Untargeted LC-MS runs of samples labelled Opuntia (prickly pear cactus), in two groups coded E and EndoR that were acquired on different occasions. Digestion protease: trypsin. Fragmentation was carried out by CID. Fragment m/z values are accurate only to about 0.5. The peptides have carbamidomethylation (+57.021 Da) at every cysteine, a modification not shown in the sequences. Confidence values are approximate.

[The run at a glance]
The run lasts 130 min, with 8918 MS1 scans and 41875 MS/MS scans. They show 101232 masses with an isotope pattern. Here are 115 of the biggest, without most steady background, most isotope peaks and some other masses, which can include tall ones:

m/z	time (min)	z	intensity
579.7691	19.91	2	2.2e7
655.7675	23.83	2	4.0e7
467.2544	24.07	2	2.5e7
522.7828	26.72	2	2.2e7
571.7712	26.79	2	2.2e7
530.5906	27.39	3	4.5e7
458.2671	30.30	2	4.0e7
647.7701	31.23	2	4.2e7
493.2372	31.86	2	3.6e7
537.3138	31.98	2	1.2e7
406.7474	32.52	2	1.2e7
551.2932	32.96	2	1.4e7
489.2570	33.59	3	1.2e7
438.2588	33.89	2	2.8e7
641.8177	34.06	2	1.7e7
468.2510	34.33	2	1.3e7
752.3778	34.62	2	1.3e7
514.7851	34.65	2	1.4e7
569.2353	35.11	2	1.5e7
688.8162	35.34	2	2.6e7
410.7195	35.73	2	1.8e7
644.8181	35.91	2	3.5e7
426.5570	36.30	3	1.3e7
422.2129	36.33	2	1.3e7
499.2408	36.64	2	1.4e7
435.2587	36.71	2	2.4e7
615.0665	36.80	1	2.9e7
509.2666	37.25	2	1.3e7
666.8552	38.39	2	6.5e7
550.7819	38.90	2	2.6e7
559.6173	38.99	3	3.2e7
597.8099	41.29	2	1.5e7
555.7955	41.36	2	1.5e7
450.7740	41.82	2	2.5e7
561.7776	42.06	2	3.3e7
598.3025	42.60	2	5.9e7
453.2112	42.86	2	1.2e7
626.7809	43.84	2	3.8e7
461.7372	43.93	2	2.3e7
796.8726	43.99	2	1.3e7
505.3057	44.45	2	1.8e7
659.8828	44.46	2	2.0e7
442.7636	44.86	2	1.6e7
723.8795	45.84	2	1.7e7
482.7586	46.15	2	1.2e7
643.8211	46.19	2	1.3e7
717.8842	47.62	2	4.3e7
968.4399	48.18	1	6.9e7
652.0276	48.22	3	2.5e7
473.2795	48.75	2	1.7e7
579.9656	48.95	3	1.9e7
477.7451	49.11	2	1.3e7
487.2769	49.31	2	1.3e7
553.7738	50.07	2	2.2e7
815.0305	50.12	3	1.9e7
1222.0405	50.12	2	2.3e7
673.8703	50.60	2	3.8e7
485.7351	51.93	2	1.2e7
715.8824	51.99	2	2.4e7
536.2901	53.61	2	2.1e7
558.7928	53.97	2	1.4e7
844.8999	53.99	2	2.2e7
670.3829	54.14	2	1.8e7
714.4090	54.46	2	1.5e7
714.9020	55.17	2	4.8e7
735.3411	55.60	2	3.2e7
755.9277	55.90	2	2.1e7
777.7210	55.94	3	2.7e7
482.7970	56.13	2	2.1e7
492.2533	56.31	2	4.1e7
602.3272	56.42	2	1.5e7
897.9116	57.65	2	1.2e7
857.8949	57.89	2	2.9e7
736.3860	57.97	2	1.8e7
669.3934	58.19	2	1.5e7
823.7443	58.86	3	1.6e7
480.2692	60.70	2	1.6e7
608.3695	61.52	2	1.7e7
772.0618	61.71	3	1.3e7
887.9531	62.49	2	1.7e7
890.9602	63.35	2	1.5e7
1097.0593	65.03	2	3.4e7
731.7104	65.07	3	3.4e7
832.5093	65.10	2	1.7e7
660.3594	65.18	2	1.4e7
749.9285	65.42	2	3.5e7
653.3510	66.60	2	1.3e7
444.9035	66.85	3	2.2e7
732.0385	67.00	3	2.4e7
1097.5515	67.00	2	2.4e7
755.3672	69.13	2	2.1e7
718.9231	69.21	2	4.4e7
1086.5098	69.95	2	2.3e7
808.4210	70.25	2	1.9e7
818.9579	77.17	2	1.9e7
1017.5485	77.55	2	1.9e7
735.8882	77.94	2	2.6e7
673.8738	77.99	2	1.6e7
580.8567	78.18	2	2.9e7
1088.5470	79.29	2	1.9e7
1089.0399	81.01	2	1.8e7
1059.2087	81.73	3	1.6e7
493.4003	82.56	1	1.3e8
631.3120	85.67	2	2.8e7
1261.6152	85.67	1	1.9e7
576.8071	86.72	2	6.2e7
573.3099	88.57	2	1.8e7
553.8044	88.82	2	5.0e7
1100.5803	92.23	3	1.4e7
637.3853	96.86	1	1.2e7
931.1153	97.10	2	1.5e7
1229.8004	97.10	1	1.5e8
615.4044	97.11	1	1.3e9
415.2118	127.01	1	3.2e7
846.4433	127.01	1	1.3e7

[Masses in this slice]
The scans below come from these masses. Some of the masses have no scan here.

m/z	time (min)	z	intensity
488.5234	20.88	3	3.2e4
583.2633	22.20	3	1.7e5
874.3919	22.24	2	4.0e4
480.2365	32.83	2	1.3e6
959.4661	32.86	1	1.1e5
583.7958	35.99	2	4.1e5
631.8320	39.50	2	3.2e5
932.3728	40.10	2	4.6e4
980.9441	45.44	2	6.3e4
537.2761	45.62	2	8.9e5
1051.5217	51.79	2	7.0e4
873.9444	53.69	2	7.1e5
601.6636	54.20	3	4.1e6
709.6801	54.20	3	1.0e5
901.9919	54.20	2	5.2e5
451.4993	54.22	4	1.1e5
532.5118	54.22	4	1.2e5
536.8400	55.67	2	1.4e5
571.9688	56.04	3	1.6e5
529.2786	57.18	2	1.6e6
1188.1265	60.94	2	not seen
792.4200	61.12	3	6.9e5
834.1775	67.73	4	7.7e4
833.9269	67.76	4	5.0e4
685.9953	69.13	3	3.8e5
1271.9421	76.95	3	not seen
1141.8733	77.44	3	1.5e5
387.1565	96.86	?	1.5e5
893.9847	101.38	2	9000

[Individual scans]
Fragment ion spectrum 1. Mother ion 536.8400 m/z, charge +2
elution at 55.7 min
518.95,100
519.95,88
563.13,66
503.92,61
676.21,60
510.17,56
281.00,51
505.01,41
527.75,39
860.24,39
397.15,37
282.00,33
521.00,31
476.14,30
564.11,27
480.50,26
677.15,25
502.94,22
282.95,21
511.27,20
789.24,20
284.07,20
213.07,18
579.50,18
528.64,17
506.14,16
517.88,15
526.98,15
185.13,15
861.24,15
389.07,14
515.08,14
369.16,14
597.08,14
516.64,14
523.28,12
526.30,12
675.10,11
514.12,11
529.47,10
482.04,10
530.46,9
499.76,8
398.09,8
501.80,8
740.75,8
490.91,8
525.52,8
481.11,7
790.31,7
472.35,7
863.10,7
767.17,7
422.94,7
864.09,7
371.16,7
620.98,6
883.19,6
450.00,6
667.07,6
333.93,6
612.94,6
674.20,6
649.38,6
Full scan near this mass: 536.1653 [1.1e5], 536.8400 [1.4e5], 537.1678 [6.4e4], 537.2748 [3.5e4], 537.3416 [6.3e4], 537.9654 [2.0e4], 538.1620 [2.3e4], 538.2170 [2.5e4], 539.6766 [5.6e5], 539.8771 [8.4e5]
Interpretation: VLALISSTLR
Conf.: 0.99
Marked peaks:
* 185.13 = a2
* 213.07 = b2
* 284.07 = b3
* 369.16 = a4
* 371.16 = y3-18
* 389.07 = y3
* 397.15 = b4
* 398.09 = b4 13C
* 476.14 = y4
* 510.17 = b5
* 511.27 = b5 13C
* 527.75 = precursor-18^2
* 563.13 = y5
* 564.11 = y5 13C
* 597.08 = b6
* 676.21 = y6
* 677.15 = y6 13C
* 767.17 = b8-18
* 789.24 = y7
* 790.31 = y7 13C
* 860.24 = y8
* 861.24 = y8 13C

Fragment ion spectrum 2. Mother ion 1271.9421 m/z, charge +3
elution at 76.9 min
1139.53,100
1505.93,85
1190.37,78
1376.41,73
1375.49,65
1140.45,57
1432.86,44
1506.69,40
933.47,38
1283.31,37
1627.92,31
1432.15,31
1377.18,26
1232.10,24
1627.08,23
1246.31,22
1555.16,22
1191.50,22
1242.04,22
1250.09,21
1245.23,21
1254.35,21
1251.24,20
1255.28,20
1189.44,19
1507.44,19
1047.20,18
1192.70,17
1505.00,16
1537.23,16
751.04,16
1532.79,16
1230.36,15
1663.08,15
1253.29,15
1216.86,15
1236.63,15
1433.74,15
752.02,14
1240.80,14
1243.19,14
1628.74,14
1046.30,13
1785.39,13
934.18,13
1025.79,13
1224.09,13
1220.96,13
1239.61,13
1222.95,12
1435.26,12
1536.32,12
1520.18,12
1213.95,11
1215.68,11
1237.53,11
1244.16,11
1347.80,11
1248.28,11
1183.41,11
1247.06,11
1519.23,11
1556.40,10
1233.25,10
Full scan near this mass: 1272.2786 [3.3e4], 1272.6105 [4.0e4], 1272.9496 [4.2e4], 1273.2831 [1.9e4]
Interpretation: FVENAGSVFLGQWTPESVGDYASGTNHVLPTSGYAR
Conf.: 0.90
Marked peaks:
* 933.47 = y18^2
* 1139.53 = y22^2
* 1190.37 = y23^2
* 1250.09 = b24^2
* 1283.31 = y24^2
* 1375.49 = y26^2
* 1432.15 = y27^2
* 1505.93 = y28^2
* 1555.16 = y29^2
* 1663.08 = y32^2

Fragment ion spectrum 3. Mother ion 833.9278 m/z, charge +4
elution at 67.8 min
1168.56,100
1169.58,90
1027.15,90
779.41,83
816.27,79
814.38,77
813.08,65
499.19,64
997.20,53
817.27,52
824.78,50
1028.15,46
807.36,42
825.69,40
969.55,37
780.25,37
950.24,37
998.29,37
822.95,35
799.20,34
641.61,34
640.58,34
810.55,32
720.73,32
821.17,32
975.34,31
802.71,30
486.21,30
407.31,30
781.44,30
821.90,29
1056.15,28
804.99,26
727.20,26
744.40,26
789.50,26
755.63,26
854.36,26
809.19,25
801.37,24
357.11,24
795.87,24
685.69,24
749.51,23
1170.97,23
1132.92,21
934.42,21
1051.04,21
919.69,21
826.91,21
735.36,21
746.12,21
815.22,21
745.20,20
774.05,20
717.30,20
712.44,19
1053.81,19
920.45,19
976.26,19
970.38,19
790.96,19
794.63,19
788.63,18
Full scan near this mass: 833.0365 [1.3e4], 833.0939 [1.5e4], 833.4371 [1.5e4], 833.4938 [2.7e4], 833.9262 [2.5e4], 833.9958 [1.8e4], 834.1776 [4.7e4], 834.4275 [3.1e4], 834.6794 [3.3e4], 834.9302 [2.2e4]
Interpretation: ITSHNPKPDNLYTLLMVDPDAPSPTEPTLR
Conf.: 0.90
Marked peaks:
* 486.21 = y4
* 854.36 = b15^2
* 969.55 = b17^2
* 1027.15 = b18^2
* 1053.81 = b29^3
* 1132.92 = b20^2
* 1168.56 = b21^2

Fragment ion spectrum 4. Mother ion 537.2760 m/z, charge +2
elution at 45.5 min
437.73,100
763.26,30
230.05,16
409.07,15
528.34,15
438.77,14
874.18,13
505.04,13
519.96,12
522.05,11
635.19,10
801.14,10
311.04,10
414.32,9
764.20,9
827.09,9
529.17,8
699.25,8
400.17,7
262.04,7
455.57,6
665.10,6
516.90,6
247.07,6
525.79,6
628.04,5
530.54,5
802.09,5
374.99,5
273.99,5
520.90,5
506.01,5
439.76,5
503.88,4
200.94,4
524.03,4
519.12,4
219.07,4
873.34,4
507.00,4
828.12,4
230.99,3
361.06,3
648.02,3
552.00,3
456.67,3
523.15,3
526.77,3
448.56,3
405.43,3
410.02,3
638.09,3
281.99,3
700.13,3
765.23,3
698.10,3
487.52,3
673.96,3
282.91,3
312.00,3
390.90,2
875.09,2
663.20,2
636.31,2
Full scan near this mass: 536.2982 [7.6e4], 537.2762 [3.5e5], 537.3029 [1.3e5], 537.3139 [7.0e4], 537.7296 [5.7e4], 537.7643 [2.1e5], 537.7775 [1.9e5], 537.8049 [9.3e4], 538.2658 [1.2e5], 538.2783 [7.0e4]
Interpretation: YM(+15.99)QLLFSR
Conf.: 0.98
Marked peaks:
* 262.04 = y2
* 311.04 = b2
* 409.07 = y3
* 410.02 = y3 13C
* 505.04 = y4-17
* 506.01 = y4-17 13C
* 522.05 = y4
* 523.15 = y4 13C
* 528.34 = precursor-18^2
* 552.00 = b4
* 635.19 = y5
* 636.31 = y5 13C
* 665.10 = b5
* 763.26 = y6
* 764.20 = y6 13C

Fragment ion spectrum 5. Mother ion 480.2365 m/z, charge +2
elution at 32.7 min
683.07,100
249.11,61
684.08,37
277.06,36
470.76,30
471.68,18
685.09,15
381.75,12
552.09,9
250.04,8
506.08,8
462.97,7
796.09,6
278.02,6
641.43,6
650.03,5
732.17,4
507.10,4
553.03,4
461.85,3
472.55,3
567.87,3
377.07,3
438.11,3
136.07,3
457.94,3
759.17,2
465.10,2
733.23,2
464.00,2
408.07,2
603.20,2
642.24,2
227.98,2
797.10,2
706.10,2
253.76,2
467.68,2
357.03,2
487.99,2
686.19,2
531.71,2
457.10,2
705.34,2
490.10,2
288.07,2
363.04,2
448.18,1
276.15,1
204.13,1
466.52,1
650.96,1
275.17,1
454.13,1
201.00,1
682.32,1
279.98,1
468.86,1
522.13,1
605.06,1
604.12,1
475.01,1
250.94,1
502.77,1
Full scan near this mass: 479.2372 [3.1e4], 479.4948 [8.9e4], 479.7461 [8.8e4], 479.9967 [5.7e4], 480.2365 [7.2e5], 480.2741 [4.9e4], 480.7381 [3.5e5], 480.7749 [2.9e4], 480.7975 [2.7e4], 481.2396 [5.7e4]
Interpretation: YLMNYGAK
Conf.: 0.98
Marked peaks:
* 249.11 = a2
* 277.06 = b2
* 408.07 = b3
* 438.11 = y4
* 470.76 = precursor-18^2
* 552.09 = y5
* 553.03 = y5 13C
* 683.07 = y6
* 684.08 = y6 13C

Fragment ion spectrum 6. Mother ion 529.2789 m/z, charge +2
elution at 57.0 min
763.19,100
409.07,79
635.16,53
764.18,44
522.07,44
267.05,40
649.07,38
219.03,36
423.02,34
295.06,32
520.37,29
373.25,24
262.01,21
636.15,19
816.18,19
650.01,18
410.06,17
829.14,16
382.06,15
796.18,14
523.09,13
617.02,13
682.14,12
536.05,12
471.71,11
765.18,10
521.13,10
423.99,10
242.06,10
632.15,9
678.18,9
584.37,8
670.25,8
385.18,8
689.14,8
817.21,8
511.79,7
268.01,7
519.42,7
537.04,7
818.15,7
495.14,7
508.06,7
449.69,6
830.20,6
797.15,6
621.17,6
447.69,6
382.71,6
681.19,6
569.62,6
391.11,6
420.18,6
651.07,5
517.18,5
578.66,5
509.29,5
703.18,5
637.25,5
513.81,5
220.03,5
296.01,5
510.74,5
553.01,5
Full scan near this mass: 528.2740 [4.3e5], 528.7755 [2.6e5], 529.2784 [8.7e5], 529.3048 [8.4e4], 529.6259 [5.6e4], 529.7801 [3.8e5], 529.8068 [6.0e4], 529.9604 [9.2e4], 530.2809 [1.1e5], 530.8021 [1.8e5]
Against scan 4, this peptide measures about 15.99 Da lighter. Shared peaks include scan 4's y2, y3, y4, y5 and y6. Shifted by that mass: that scan's b2 to 295.06, b4 to 536.05, b5 to 649.07.
Interpretation: YMQLLFSR
Conf.: 0.99
Marked peaks:
* 262.01 = y2
* 267.05 = a2
* 295.06 = b2
* 382.06 = y6^2
* 391.11 = y3-18
* 409.07 = y3
* 410.06 = y3 13C
* 423.02 = b3
* 423.99 = b3 13C
* 508.06 = a4
* 520.37 = precursor-18^2
* 522.07 = y4
* 523.09 = y4 13C
* 536.05 = b4
* 621.17 = a5
* 632.15 = b5-17
* 635.16 = y5
* 636.15 = y5 13C
* 649.07 = b5
* 650.01 = b5 13C
* 763.19 = y6
* 764.18 = y6 13C
* 796.18 = b6
* 797.15 = b6 13C

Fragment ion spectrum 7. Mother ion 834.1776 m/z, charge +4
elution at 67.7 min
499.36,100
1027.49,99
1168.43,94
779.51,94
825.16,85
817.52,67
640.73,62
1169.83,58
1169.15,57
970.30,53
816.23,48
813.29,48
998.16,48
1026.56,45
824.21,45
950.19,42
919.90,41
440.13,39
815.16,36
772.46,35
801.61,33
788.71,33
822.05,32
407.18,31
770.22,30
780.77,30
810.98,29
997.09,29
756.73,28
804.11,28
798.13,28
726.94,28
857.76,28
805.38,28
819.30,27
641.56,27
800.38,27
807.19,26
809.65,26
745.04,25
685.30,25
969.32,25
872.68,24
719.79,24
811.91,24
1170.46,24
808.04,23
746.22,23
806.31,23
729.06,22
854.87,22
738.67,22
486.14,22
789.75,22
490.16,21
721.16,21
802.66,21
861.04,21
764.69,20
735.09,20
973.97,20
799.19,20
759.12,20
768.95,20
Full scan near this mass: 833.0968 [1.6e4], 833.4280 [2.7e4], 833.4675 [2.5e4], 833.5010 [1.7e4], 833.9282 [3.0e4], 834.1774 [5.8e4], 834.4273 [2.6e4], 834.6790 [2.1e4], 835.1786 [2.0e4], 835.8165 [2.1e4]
Interpretation: ITSHNPKPDNLYTLLMVDPDAPSPTEPTLR with an M+1 precursor
Conf.: 0.90
Marked peaks:
* 486.14 = y4
* 685.30 = b18^3
* 779.51 = b21^3
* 798.13 = b14^2
* 813.29 = y7 or y15^2
* 854.87 = b15^2
* 919.90 = b16^2
* 950.19 = b26^3
* 1027.49 = b18^2
* 1168.43 = b21^2

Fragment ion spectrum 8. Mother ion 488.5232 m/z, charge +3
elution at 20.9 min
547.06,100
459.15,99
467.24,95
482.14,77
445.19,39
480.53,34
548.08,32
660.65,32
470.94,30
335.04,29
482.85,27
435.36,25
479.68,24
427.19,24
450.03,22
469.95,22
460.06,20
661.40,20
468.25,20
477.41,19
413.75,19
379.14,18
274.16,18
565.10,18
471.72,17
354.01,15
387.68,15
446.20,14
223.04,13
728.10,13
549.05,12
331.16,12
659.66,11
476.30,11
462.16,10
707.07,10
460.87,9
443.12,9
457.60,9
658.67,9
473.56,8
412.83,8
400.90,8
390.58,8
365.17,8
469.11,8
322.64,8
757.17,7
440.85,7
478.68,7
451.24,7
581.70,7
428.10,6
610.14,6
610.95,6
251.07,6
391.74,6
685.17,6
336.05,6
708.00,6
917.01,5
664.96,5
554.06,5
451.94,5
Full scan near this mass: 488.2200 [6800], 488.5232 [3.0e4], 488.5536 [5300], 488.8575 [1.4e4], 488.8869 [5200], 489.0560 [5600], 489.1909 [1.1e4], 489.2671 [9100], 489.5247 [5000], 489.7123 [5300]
Interpretation: M(+15.99)PDHM(+15.99)LCPDCR
Conf.: 0.99
Marked peaks:
* 274.16 = y4^2
* 322.64 = b5^2
* 335.04 = y2
* 354.01 = y5^2
* 379.14 = b6^2
* 450.03 = y3
* 459.15 = b7^2
* 547.06 = y4
* 548.08 = y4 13C
* 565.10 = b9^2
* 610.14 = y9^2
* 658.67 = y10^2
* 707.07 = y5
* 708.00 = y5 13C
* 757.17 = b6

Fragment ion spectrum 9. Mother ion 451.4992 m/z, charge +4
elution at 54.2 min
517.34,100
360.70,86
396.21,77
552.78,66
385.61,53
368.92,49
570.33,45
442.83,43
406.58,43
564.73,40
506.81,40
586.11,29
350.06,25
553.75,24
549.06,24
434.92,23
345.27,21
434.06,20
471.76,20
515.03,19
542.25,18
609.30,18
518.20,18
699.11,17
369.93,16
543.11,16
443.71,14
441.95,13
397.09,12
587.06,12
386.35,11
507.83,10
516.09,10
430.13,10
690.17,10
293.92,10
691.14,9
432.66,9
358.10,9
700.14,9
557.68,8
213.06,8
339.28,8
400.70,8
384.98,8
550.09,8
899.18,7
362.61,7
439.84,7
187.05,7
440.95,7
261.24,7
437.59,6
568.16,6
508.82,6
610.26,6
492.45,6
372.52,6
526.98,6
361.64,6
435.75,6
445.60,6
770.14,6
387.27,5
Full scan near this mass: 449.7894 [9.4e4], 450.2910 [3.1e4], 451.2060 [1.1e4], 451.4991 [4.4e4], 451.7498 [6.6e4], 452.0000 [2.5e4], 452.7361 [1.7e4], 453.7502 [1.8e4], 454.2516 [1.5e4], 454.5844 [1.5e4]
Interpretation: SAQDIALAELAPTHPIR
Conf.: 0.99
Marked peaks:
* 345.27 = y9^3
* 360.70 = y6^2
* 368.92 = y10^3
* 385.61 = b8^2
* 396.21 = y7^2
* 406.58 = y11^3
* 506.81 = b10^2
* 515.03 = b5
* 517.34 = y9^2
* 542.25 = b11^2
* 549.06 = y15^3
* 552.78 = y10^2
* 568.16 = b6-18
* 586.11 = b6
* 587.06 = b6 13C
* 609.30 = y11^2
* 699.11 = b7
* 700.14 = b7 13C
* 770.14 = b8
* 899.18 = b9

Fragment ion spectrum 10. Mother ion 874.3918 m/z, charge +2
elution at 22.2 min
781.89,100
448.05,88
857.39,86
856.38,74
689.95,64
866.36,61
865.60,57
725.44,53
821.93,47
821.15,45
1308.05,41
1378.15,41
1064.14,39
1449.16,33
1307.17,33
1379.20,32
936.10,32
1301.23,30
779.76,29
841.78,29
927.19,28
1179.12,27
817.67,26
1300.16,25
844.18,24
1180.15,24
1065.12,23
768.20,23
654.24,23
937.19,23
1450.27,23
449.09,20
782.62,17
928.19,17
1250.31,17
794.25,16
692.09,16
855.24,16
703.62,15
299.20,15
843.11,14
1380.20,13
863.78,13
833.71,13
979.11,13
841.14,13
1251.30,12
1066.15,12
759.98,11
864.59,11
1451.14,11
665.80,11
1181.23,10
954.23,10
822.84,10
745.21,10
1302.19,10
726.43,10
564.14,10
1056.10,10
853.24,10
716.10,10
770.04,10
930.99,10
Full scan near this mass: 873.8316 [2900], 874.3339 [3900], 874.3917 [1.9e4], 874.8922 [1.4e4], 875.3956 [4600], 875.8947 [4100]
Interpretation: NALAAGADKDEEDSEGR
Conf.: 0.99
Marked peaks:
* 448.05 = y4
* 449.09 = y4 13C
* 654.24 = y12^2
* 689.95 = y13^2
* 692.09 = y6
* 725.44 = y14^2
* 781.89 = y15^2
* 794.25 = b9-18
* 821.15 = y7
* 927.19 = b10
* 928.19 = b10 13C
* 936.10 = y8
* 937.19 = y8 13C
* 1056.10 = b11
* 1064.14 = y9
* 1065.12 = y9 13C
* 1179.12 = y10
* 1180.15 = y10 13C
* 1250.31 = y11
* 1251.30 = y11 13C
* 1300.16 = b13
* 1307.17 = y12
* 1378.15 = y13
* 1379.20 = y13 13C
* 1449.16 = y14
* 1450.27 = y14 13C

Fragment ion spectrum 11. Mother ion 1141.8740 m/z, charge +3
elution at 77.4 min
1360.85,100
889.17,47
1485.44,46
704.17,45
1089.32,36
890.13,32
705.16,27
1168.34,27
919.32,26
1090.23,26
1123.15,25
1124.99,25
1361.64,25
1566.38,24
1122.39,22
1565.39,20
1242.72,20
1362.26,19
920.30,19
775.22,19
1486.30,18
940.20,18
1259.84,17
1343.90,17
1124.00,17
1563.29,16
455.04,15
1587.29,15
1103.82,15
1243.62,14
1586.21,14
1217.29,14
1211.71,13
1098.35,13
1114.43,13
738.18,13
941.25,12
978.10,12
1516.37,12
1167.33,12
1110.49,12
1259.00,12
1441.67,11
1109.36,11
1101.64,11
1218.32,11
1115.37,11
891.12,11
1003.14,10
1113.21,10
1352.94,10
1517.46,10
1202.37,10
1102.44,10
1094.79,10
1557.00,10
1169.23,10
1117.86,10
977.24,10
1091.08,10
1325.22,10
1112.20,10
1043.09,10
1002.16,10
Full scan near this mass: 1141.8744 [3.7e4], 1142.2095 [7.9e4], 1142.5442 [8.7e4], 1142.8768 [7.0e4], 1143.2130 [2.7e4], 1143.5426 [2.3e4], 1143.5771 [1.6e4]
Interpretation: NAIGVSPVSDPEGTFDPCYEAGASLNAPDVVFK
Conf.: 0.90
Marked peaks:
* 455.04 = b5
* 704.17 = y6
* 705.16 = y6 13C
* 738.18 = b8
* 775.22 = y7
* 889.17 = y8
* 890.13 = y8 13C
* 919.32 = y17^2
* 940.20 = b10
* 941.25 = b10 13C
* 977.24 = y18^2
* 1089.32 = y10
* 1090.23 = y10 13C
* 1094.79 = b21-18^2
* 1103.82 = b21^2
* 1202.37 = b24-18^2
* 1217.29 = y12
* 1218.32 = y12 13C
* 1259.00 = b25-18^2
* 1325.22 = b26^2
* 1343.90 = y25^2
* 1360.85 = b27^2
* 1441.67 = y27^2
* 1485.44 = y28^2
* 1563.29 = y30^2

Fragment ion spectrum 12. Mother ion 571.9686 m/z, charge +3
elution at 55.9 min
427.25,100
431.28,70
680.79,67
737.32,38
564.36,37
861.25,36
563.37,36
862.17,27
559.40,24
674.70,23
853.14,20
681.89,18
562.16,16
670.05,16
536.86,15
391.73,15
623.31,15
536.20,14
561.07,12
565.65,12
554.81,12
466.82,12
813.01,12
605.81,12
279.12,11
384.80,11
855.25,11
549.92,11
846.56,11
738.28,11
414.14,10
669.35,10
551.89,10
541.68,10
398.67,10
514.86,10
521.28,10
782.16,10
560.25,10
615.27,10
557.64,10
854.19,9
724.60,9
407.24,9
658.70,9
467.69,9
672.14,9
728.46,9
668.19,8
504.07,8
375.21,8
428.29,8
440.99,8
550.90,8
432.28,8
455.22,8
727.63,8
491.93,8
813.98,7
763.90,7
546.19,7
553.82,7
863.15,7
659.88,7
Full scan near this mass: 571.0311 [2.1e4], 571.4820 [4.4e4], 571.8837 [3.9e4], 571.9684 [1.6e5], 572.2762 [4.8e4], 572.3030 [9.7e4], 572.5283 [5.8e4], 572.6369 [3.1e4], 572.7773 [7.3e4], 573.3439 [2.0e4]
Interpretation: RLDDPANAPFLESIR
Conf.: 0.99
Marked peaks:
* 375.21 = y3
* 391.73 = b7^2
* 427.25 = b8^2
* 431.28 = y7^2
* 466.82 = y8^2 or b9-18^2
* 559.40 = y10^2
* 605.81 = b11^2
* 668.19 = b6
* 861.25 = y7

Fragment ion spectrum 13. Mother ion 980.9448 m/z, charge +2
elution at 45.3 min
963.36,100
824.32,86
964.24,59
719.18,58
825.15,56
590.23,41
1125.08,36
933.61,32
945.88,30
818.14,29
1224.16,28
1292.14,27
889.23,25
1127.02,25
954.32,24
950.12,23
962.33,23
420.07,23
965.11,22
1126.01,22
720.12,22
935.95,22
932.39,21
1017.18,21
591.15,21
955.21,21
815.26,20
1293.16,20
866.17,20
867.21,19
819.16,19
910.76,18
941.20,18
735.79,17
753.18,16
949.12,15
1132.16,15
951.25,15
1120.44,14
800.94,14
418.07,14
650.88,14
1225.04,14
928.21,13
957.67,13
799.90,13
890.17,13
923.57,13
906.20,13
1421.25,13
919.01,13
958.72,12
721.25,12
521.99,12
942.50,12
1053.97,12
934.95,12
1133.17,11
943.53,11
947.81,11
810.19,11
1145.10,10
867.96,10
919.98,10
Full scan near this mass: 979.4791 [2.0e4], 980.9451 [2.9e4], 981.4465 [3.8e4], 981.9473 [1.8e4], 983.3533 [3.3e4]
Interpretation: EPSPEECDQAVEGLSSVK
Conf.: 0.99
Marked peaks:
* 420.07 = y4
* 521.99 = b5-18
* 590.23 = y6
* 591.15 = y6 13C
* 650.88 = b6-18
* 719.18 = y7
* 720.12 = y7 13C
* 818.14 = y8
* 819.16 = y8 13C
* 824.32 = y15^2
* 889.23 = y9
* 890.17 = y9 13C
* 1017.18 = y10
* 1125.08 = b10-18
* 1126.01 = b10-18 13C
* 1132.16 = y11
* 1133.17 = y11 13C
* 1224.16 = b11-18
* 1225.04 = b11-18 13C
* 1421.25 = y13

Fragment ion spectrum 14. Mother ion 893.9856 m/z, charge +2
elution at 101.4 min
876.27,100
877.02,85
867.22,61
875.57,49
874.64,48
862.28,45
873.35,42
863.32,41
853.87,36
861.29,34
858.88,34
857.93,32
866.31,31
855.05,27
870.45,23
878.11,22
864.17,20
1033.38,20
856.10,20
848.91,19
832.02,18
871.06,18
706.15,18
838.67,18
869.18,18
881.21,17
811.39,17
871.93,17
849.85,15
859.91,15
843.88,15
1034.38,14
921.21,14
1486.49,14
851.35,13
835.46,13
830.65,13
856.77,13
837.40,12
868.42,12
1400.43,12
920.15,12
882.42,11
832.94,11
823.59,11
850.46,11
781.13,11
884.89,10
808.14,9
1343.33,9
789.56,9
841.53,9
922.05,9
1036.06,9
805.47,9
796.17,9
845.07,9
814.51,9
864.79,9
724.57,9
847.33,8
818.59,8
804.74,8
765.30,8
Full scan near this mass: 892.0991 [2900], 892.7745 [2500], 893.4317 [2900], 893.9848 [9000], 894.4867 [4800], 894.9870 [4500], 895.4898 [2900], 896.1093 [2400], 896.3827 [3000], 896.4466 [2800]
Interpretation: NGESGPVLLDVLEGFLK
Conf.: 0.55
Competing matches: NGDSGPLLLDVLEGFLK (0.30)
Different peptides fit this precursor.
Marked peaks (best match):
* 706.15 = y6
* 805.47 = y7
* 867.22 = b9
* 884.89 = precursor-18^2
* 920.15 = y8
* 1033.38 = y9
* 1034.38 = y9 13C
* 1486.49 = y14

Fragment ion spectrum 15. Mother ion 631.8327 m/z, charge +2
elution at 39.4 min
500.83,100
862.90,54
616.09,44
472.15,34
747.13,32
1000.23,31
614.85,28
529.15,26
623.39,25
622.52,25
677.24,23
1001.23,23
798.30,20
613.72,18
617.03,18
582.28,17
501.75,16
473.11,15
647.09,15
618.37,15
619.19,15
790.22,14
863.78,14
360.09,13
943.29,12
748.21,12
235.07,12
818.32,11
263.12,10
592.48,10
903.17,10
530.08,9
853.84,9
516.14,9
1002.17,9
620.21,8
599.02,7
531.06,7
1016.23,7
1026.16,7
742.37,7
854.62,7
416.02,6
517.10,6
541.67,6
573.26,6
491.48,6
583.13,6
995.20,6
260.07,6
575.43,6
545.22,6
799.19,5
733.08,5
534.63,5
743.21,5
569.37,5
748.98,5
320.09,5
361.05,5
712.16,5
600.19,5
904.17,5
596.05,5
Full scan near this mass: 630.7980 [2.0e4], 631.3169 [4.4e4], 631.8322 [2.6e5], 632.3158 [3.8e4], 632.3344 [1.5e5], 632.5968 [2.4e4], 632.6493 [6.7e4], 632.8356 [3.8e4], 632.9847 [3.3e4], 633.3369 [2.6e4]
Interpretation: VYGPVMSPAVSR
Conf.: 0.99
Marked peaks:
* 235.07 = a2
* 320.09 = b3
* 361.05 = y3
* 472.15 = y9^2
* 500.83 = y10^2
* 516.14 = b5
* 529.15 = y5
* 530.08 = y5 13C
* 582.28 = y11^2
* 599.02 = y6-17
* 616.09 = y6
* 617.03 = y6 13C
* 622.52 = precursor-18^2
* 647.09 = b6
* 747.13 = y7
* 748.21 = y7 13C
* 943.29 = y9
* 1000.23 = y10

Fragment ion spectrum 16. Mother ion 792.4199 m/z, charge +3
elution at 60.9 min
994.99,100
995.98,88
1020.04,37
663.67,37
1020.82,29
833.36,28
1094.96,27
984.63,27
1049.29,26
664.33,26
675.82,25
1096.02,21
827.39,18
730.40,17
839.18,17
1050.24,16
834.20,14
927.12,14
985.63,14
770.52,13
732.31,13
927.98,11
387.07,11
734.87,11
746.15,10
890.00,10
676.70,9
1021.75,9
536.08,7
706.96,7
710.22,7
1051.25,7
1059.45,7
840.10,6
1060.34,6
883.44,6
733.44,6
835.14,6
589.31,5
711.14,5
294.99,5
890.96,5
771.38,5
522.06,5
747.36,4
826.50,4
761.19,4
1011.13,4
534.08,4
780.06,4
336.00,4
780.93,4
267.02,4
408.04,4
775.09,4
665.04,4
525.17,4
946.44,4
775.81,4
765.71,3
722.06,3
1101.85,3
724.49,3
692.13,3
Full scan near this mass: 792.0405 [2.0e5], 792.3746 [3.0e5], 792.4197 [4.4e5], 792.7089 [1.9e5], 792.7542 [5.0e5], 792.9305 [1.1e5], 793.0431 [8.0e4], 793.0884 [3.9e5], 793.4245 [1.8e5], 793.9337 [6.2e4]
Interpretation: SVAEPLLSDLPSVPRPEEPQSK
Conf.: 0.99
Marked peaks:
* 387.07 = b4
* 663.67 = y18^3
* 675.82 = y12^2
* 730.40 = y20^3
* 732.31 = y13^2
* 833.36 = y15^2
* 890.00 = y16^2
* 946.44 = y17^2
* 994.99 = y18^2
* 1094.96 = y20^2

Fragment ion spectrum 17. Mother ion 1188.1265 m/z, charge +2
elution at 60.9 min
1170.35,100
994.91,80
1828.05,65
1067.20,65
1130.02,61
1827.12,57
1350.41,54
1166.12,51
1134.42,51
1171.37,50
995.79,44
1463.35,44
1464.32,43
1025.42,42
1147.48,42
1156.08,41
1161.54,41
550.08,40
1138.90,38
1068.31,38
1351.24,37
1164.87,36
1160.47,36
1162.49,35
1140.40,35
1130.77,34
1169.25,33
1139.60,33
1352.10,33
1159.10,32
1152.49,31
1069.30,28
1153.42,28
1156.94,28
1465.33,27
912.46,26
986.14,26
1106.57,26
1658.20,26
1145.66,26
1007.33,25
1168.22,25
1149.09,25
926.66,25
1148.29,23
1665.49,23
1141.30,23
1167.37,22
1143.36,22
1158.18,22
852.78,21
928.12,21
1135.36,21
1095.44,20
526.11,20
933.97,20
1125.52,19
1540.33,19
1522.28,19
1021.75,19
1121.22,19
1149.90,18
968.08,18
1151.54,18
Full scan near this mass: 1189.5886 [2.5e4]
Interpretation: SVAEPLLSDLPSVPRPEEPQSK
Conf.: 0.90
Marked peaks:
* 912.46 = b9
* 994.91 = y18^2
* 1007.33 = b10-18
* 1025.42 = b10
* 1067.20 = y9
* 1068.31 = y9 13C
* 1350.41 = y12
* 1351.24 = y12 13C
* 1463.35 = y13
* 1464.32 = y13 13C
* 1665.49 = y15

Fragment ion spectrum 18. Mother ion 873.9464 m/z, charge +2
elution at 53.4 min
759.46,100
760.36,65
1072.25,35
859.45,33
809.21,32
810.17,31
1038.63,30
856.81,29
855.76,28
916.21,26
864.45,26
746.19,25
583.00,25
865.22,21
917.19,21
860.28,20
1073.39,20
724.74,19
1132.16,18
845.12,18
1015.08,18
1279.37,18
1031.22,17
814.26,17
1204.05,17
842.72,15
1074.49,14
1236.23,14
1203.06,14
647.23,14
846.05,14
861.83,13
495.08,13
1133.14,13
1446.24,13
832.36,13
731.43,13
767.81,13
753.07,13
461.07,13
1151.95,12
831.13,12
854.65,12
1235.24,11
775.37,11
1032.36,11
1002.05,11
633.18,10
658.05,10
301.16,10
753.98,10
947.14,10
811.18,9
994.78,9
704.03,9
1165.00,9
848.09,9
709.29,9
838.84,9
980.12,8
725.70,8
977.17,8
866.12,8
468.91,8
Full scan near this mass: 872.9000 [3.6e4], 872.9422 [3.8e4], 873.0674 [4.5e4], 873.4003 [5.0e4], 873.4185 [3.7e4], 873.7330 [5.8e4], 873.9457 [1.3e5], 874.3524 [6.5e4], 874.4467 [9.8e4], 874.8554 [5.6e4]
Interpretation: QALQAYGVAVDAVCPGK
Conf.: 0.99
Marked peaks:
* 301.16 = y3
* 461.07 = y4
* 495.08 = b5-17
* 647.23 = a6
* 658.05 = b6-17
* 704.03 = a7
* 746.19 = y7
* 814.26 = b8-17
* 831.13 = b8
* 845.12 = y8
* 916.21 = y9
* 1072.25 = y11
* 1073.39 = y11 13C
* 1235.24 = y12

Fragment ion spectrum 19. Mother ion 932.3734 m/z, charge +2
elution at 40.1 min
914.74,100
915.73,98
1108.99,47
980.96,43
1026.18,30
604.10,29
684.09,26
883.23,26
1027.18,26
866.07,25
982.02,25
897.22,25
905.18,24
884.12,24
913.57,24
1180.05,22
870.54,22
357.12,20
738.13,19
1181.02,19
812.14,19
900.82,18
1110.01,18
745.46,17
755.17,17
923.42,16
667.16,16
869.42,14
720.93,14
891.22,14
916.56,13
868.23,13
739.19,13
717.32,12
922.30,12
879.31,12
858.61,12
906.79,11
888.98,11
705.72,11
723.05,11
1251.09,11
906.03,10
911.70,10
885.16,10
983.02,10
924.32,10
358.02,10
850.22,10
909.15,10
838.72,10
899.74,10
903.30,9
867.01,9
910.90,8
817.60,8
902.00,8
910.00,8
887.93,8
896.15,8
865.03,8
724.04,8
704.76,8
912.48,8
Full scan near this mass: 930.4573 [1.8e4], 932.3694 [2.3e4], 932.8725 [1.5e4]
Interpretation: LNALNSAAGADDDEEDDE
Conf.: 0.90
Marked peaks:
* 667.16 = b7-17
* 684.09 = b7
* 738.13 = b8-17
* 755.17 = b8
* 812.14 = b9
* 865.03 = b10-18
* 866.07 = y7
* 867.01 = y7 13C
* 883.23 = b10
* 980.96 = y8
* 982.02 = y8 13C
* 1108.99 = y10
* 1110.01 = y10 13C
* 1180.05 = y11
* 1181.02 = y11 13C
* 1251.09 = y12

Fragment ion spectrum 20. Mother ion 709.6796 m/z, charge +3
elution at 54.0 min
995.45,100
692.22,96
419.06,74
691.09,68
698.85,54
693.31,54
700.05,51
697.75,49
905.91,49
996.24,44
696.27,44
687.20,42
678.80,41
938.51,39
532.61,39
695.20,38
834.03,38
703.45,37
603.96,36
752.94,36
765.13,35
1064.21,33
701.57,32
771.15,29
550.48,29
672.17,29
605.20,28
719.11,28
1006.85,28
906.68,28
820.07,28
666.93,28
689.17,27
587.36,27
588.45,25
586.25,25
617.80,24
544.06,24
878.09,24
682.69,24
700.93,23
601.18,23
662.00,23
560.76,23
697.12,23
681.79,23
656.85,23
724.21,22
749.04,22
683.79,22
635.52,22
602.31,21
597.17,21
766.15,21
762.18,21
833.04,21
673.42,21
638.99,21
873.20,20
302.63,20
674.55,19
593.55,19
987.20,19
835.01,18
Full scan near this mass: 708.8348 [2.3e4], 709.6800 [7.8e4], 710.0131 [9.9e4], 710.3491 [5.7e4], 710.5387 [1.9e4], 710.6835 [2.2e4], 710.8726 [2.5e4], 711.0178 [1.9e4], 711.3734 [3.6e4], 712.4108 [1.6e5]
Interpretation: HNEELAALETWNN(+0.98)GKPFR
Conf.: 0.95
Marked peaks:
* 302.63 = y5^2
* 419.06 = y3
* 560.76 = y9^2
* 586.25 = y5-18
* 603.96 = y5
* 681.79 = y11^2
* 719.11 = y6
* 752.94 = y13^2
* 762.18 = b13^2
* 765.13 = b7
* 766.15 = b7 13C
* 878.09 = b8
* 938.51 = y16^2
* 995.45 = y17^2

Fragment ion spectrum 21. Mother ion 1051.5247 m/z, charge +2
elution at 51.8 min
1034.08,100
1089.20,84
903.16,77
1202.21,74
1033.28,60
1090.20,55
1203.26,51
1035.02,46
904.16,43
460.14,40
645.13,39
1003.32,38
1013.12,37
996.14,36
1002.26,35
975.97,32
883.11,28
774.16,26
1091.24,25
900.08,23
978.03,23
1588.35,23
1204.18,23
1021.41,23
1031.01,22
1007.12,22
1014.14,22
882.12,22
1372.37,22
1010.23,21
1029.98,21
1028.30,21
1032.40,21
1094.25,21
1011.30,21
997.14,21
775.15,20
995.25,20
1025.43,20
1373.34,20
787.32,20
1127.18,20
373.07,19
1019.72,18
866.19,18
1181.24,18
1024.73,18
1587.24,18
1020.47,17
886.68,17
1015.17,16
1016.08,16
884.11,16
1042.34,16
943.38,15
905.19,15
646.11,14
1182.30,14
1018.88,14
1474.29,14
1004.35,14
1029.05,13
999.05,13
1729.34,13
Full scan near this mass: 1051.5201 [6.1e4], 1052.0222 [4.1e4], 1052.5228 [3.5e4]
Interpretation: TDINANTGILSVEEGGASPTR
Conf.: 0.99
Marked peaks:
* 373.07 = y3
* 460.14 = y4
* 645.13 = y7
* 646.11 = y7 13C
* 774.16 = y8
* 787.32 = b8
* 882.12 = b9-18
* 883.11 = b9-17
* 884.11 = b9-17 13C
* 886.68 = y18^2
* 900.08 = b9
* 903.16 = y9
* 904.16 = y9 13C
* 943.38 = y19^2
* 995.25 = b10-18
* 1002.26 = y10
* 1013.12 = b10
* 1014.14 = b10 13C
* 1042.34 = precursor-18^2
* 1089.20 = y11
* 1090.20 = y11 13C
* 1181.24 = b12-18
* 1182.30 = b12-18 13C
* 1202.21 = y12
* 1203.26 = y12 13C
* 1372.37 = y14
* 1373.34 = y14 13C

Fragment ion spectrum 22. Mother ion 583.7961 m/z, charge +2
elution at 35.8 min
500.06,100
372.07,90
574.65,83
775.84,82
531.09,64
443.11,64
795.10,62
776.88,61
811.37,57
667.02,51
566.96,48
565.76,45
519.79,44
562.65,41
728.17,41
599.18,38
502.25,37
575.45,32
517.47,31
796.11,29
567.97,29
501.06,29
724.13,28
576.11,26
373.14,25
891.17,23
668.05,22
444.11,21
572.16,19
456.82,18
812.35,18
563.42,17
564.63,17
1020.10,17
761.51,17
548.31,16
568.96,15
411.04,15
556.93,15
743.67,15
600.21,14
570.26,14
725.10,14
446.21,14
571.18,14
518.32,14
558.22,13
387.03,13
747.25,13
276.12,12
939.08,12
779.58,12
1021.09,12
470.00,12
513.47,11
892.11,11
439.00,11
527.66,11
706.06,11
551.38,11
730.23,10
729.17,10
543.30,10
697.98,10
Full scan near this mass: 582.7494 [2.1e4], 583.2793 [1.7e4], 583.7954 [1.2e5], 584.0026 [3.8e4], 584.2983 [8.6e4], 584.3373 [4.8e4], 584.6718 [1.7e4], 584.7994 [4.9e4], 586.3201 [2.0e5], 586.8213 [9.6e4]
Interpretation: AGFYEVGAPQK
Conf.: 0.99
Marked peaks:
* 372.07 = y3
* 373.14 = y3 13C
* 411.04 = a4
* 439.00 = b4
* 443.11 = y4
* 444.11 = y4 13C
* 446.21 = y8^2
* 500.06 = y5
* 501.06 = y5 13C
* 519.79 = y9^2
* 548.31 = y10^2
* 574.65 = precursor-18^2
* 599.18 = y6
* 600.21 = y6 13C
* 667.02 = b6
* 668.05 = b6 13C
* 706.06 = b7-18
* 724.13 = b7
* 725.10 = b7 13C
* 728.17 = y7
* 729.17 = y7 13C
* 795.10 = b8
* 796.11 = b8 13C
* 891.17 = y8
* 892.11 = y8 13C

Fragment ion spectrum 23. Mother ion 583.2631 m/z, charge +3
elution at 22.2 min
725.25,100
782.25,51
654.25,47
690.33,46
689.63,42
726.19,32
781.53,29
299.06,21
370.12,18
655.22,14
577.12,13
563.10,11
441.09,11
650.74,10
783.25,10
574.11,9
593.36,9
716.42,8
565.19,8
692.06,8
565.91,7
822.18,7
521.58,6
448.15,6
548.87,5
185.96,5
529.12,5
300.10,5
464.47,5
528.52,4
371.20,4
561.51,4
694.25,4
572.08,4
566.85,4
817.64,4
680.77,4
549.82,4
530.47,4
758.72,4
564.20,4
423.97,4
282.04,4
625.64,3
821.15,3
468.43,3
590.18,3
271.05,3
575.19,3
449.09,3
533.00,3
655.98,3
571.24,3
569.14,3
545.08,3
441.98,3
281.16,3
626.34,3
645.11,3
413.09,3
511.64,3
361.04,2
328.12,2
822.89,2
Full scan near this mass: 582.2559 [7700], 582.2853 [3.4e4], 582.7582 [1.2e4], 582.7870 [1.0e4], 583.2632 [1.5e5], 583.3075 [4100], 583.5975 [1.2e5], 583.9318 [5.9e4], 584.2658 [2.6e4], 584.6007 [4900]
Same neutral mass as scan 10, at another charge and at about the same time. The peaks in common include that scan's y4, y7, y12^2, y13^2, y14^2 and y15^2.
Interpretation: NALAAGADKDEEDSEGR
Conf.: 0.99
Marked peaks:
* 185.96 = b2
* 271.05 = a3
* 299.06 = b3
* 361.04 = y3
* 370.12 = b4
* 371.20 = b4 13C
* 441.09 = b5
* 441.98 = b5 13C
* 448.15 = y4
* 563.10 = y5
* 564.20 = y5 13C
* 569.14 = b7
* 577.12 = precursor-18^3
* 590.18 = y10^2
* 593.36 = b12^2
* 625.64 = y11^2
* 650.74 = b13^2
* 654.25 = y12^2
* 689.63 = y13^2
* 694.25 = b14^2
* 716.42 = y14-18^2
* 725.25 = y14^2
* 758.72 = b15^2
* 782.25 = y15^2
* 821.15 = y7

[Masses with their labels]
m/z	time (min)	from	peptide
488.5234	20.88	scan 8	M(+15.99)PDHM(+15.99)LCPDCR
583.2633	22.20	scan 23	NALAAGADKDEEDSEGR
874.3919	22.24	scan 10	NALAAGADKDEEDSEGR
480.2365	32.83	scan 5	YLMNYGAK
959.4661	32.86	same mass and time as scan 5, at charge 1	YLMNYGAK
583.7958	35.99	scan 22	AGFYEVGAPQK
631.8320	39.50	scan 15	VYGPVMSPAVSR
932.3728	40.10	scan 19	LNALNSAAGADDDEEDDE
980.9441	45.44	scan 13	EPSPEECDQAVEGLSSVK
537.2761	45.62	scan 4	YM(+15.99)QLLFSR
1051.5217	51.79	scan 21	TDINANTGILSVEEGGASPTR
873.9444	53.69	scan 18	QALQAYGVAVDAVCPGK
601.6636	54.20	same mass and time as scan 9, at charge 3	SAQDIALAELAPTHPIR
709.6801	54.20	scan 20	HNEELAALETWNN(+0.98)GKPFR
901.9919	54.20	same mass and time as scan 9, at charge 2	SAQDIALAELAPTHPIR
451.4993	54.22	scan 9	SAQDIALAELAPTHPIR
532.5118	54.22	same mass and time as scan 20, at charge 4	HNEELAALETWNN(+0.98)GKPFR
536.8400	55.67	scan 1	VLALISSTLR
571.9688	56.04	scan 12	RLDDPANAPFLESIR
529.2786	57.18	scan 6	YMQLLFSR
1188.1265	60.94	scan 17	SVAEPLLSDLPSVPRPEEPQSK
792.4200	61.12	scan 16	SVAEPLLSDLPSVPRPEEPQSK
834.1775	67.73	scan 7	ITSHNPKPDNLYTLLMVDPDAPSPTEPTLR with an M+1 precursor
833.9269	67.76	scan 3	ITSHNPKPDNLYTLLMVDPDAPSPTEPTLR
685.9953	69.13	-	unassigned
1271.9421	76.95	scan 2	FVENAGSVFLGQWTPESVGDYASGTNHVLPTSGYAR
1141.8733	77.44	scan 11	NAIGVSPVSDPEGTFDPCYEAGASLNAPDVVFK
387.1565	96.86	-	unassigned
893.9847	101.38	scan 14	NGESGPVLLDVLEGFLK (uncertain)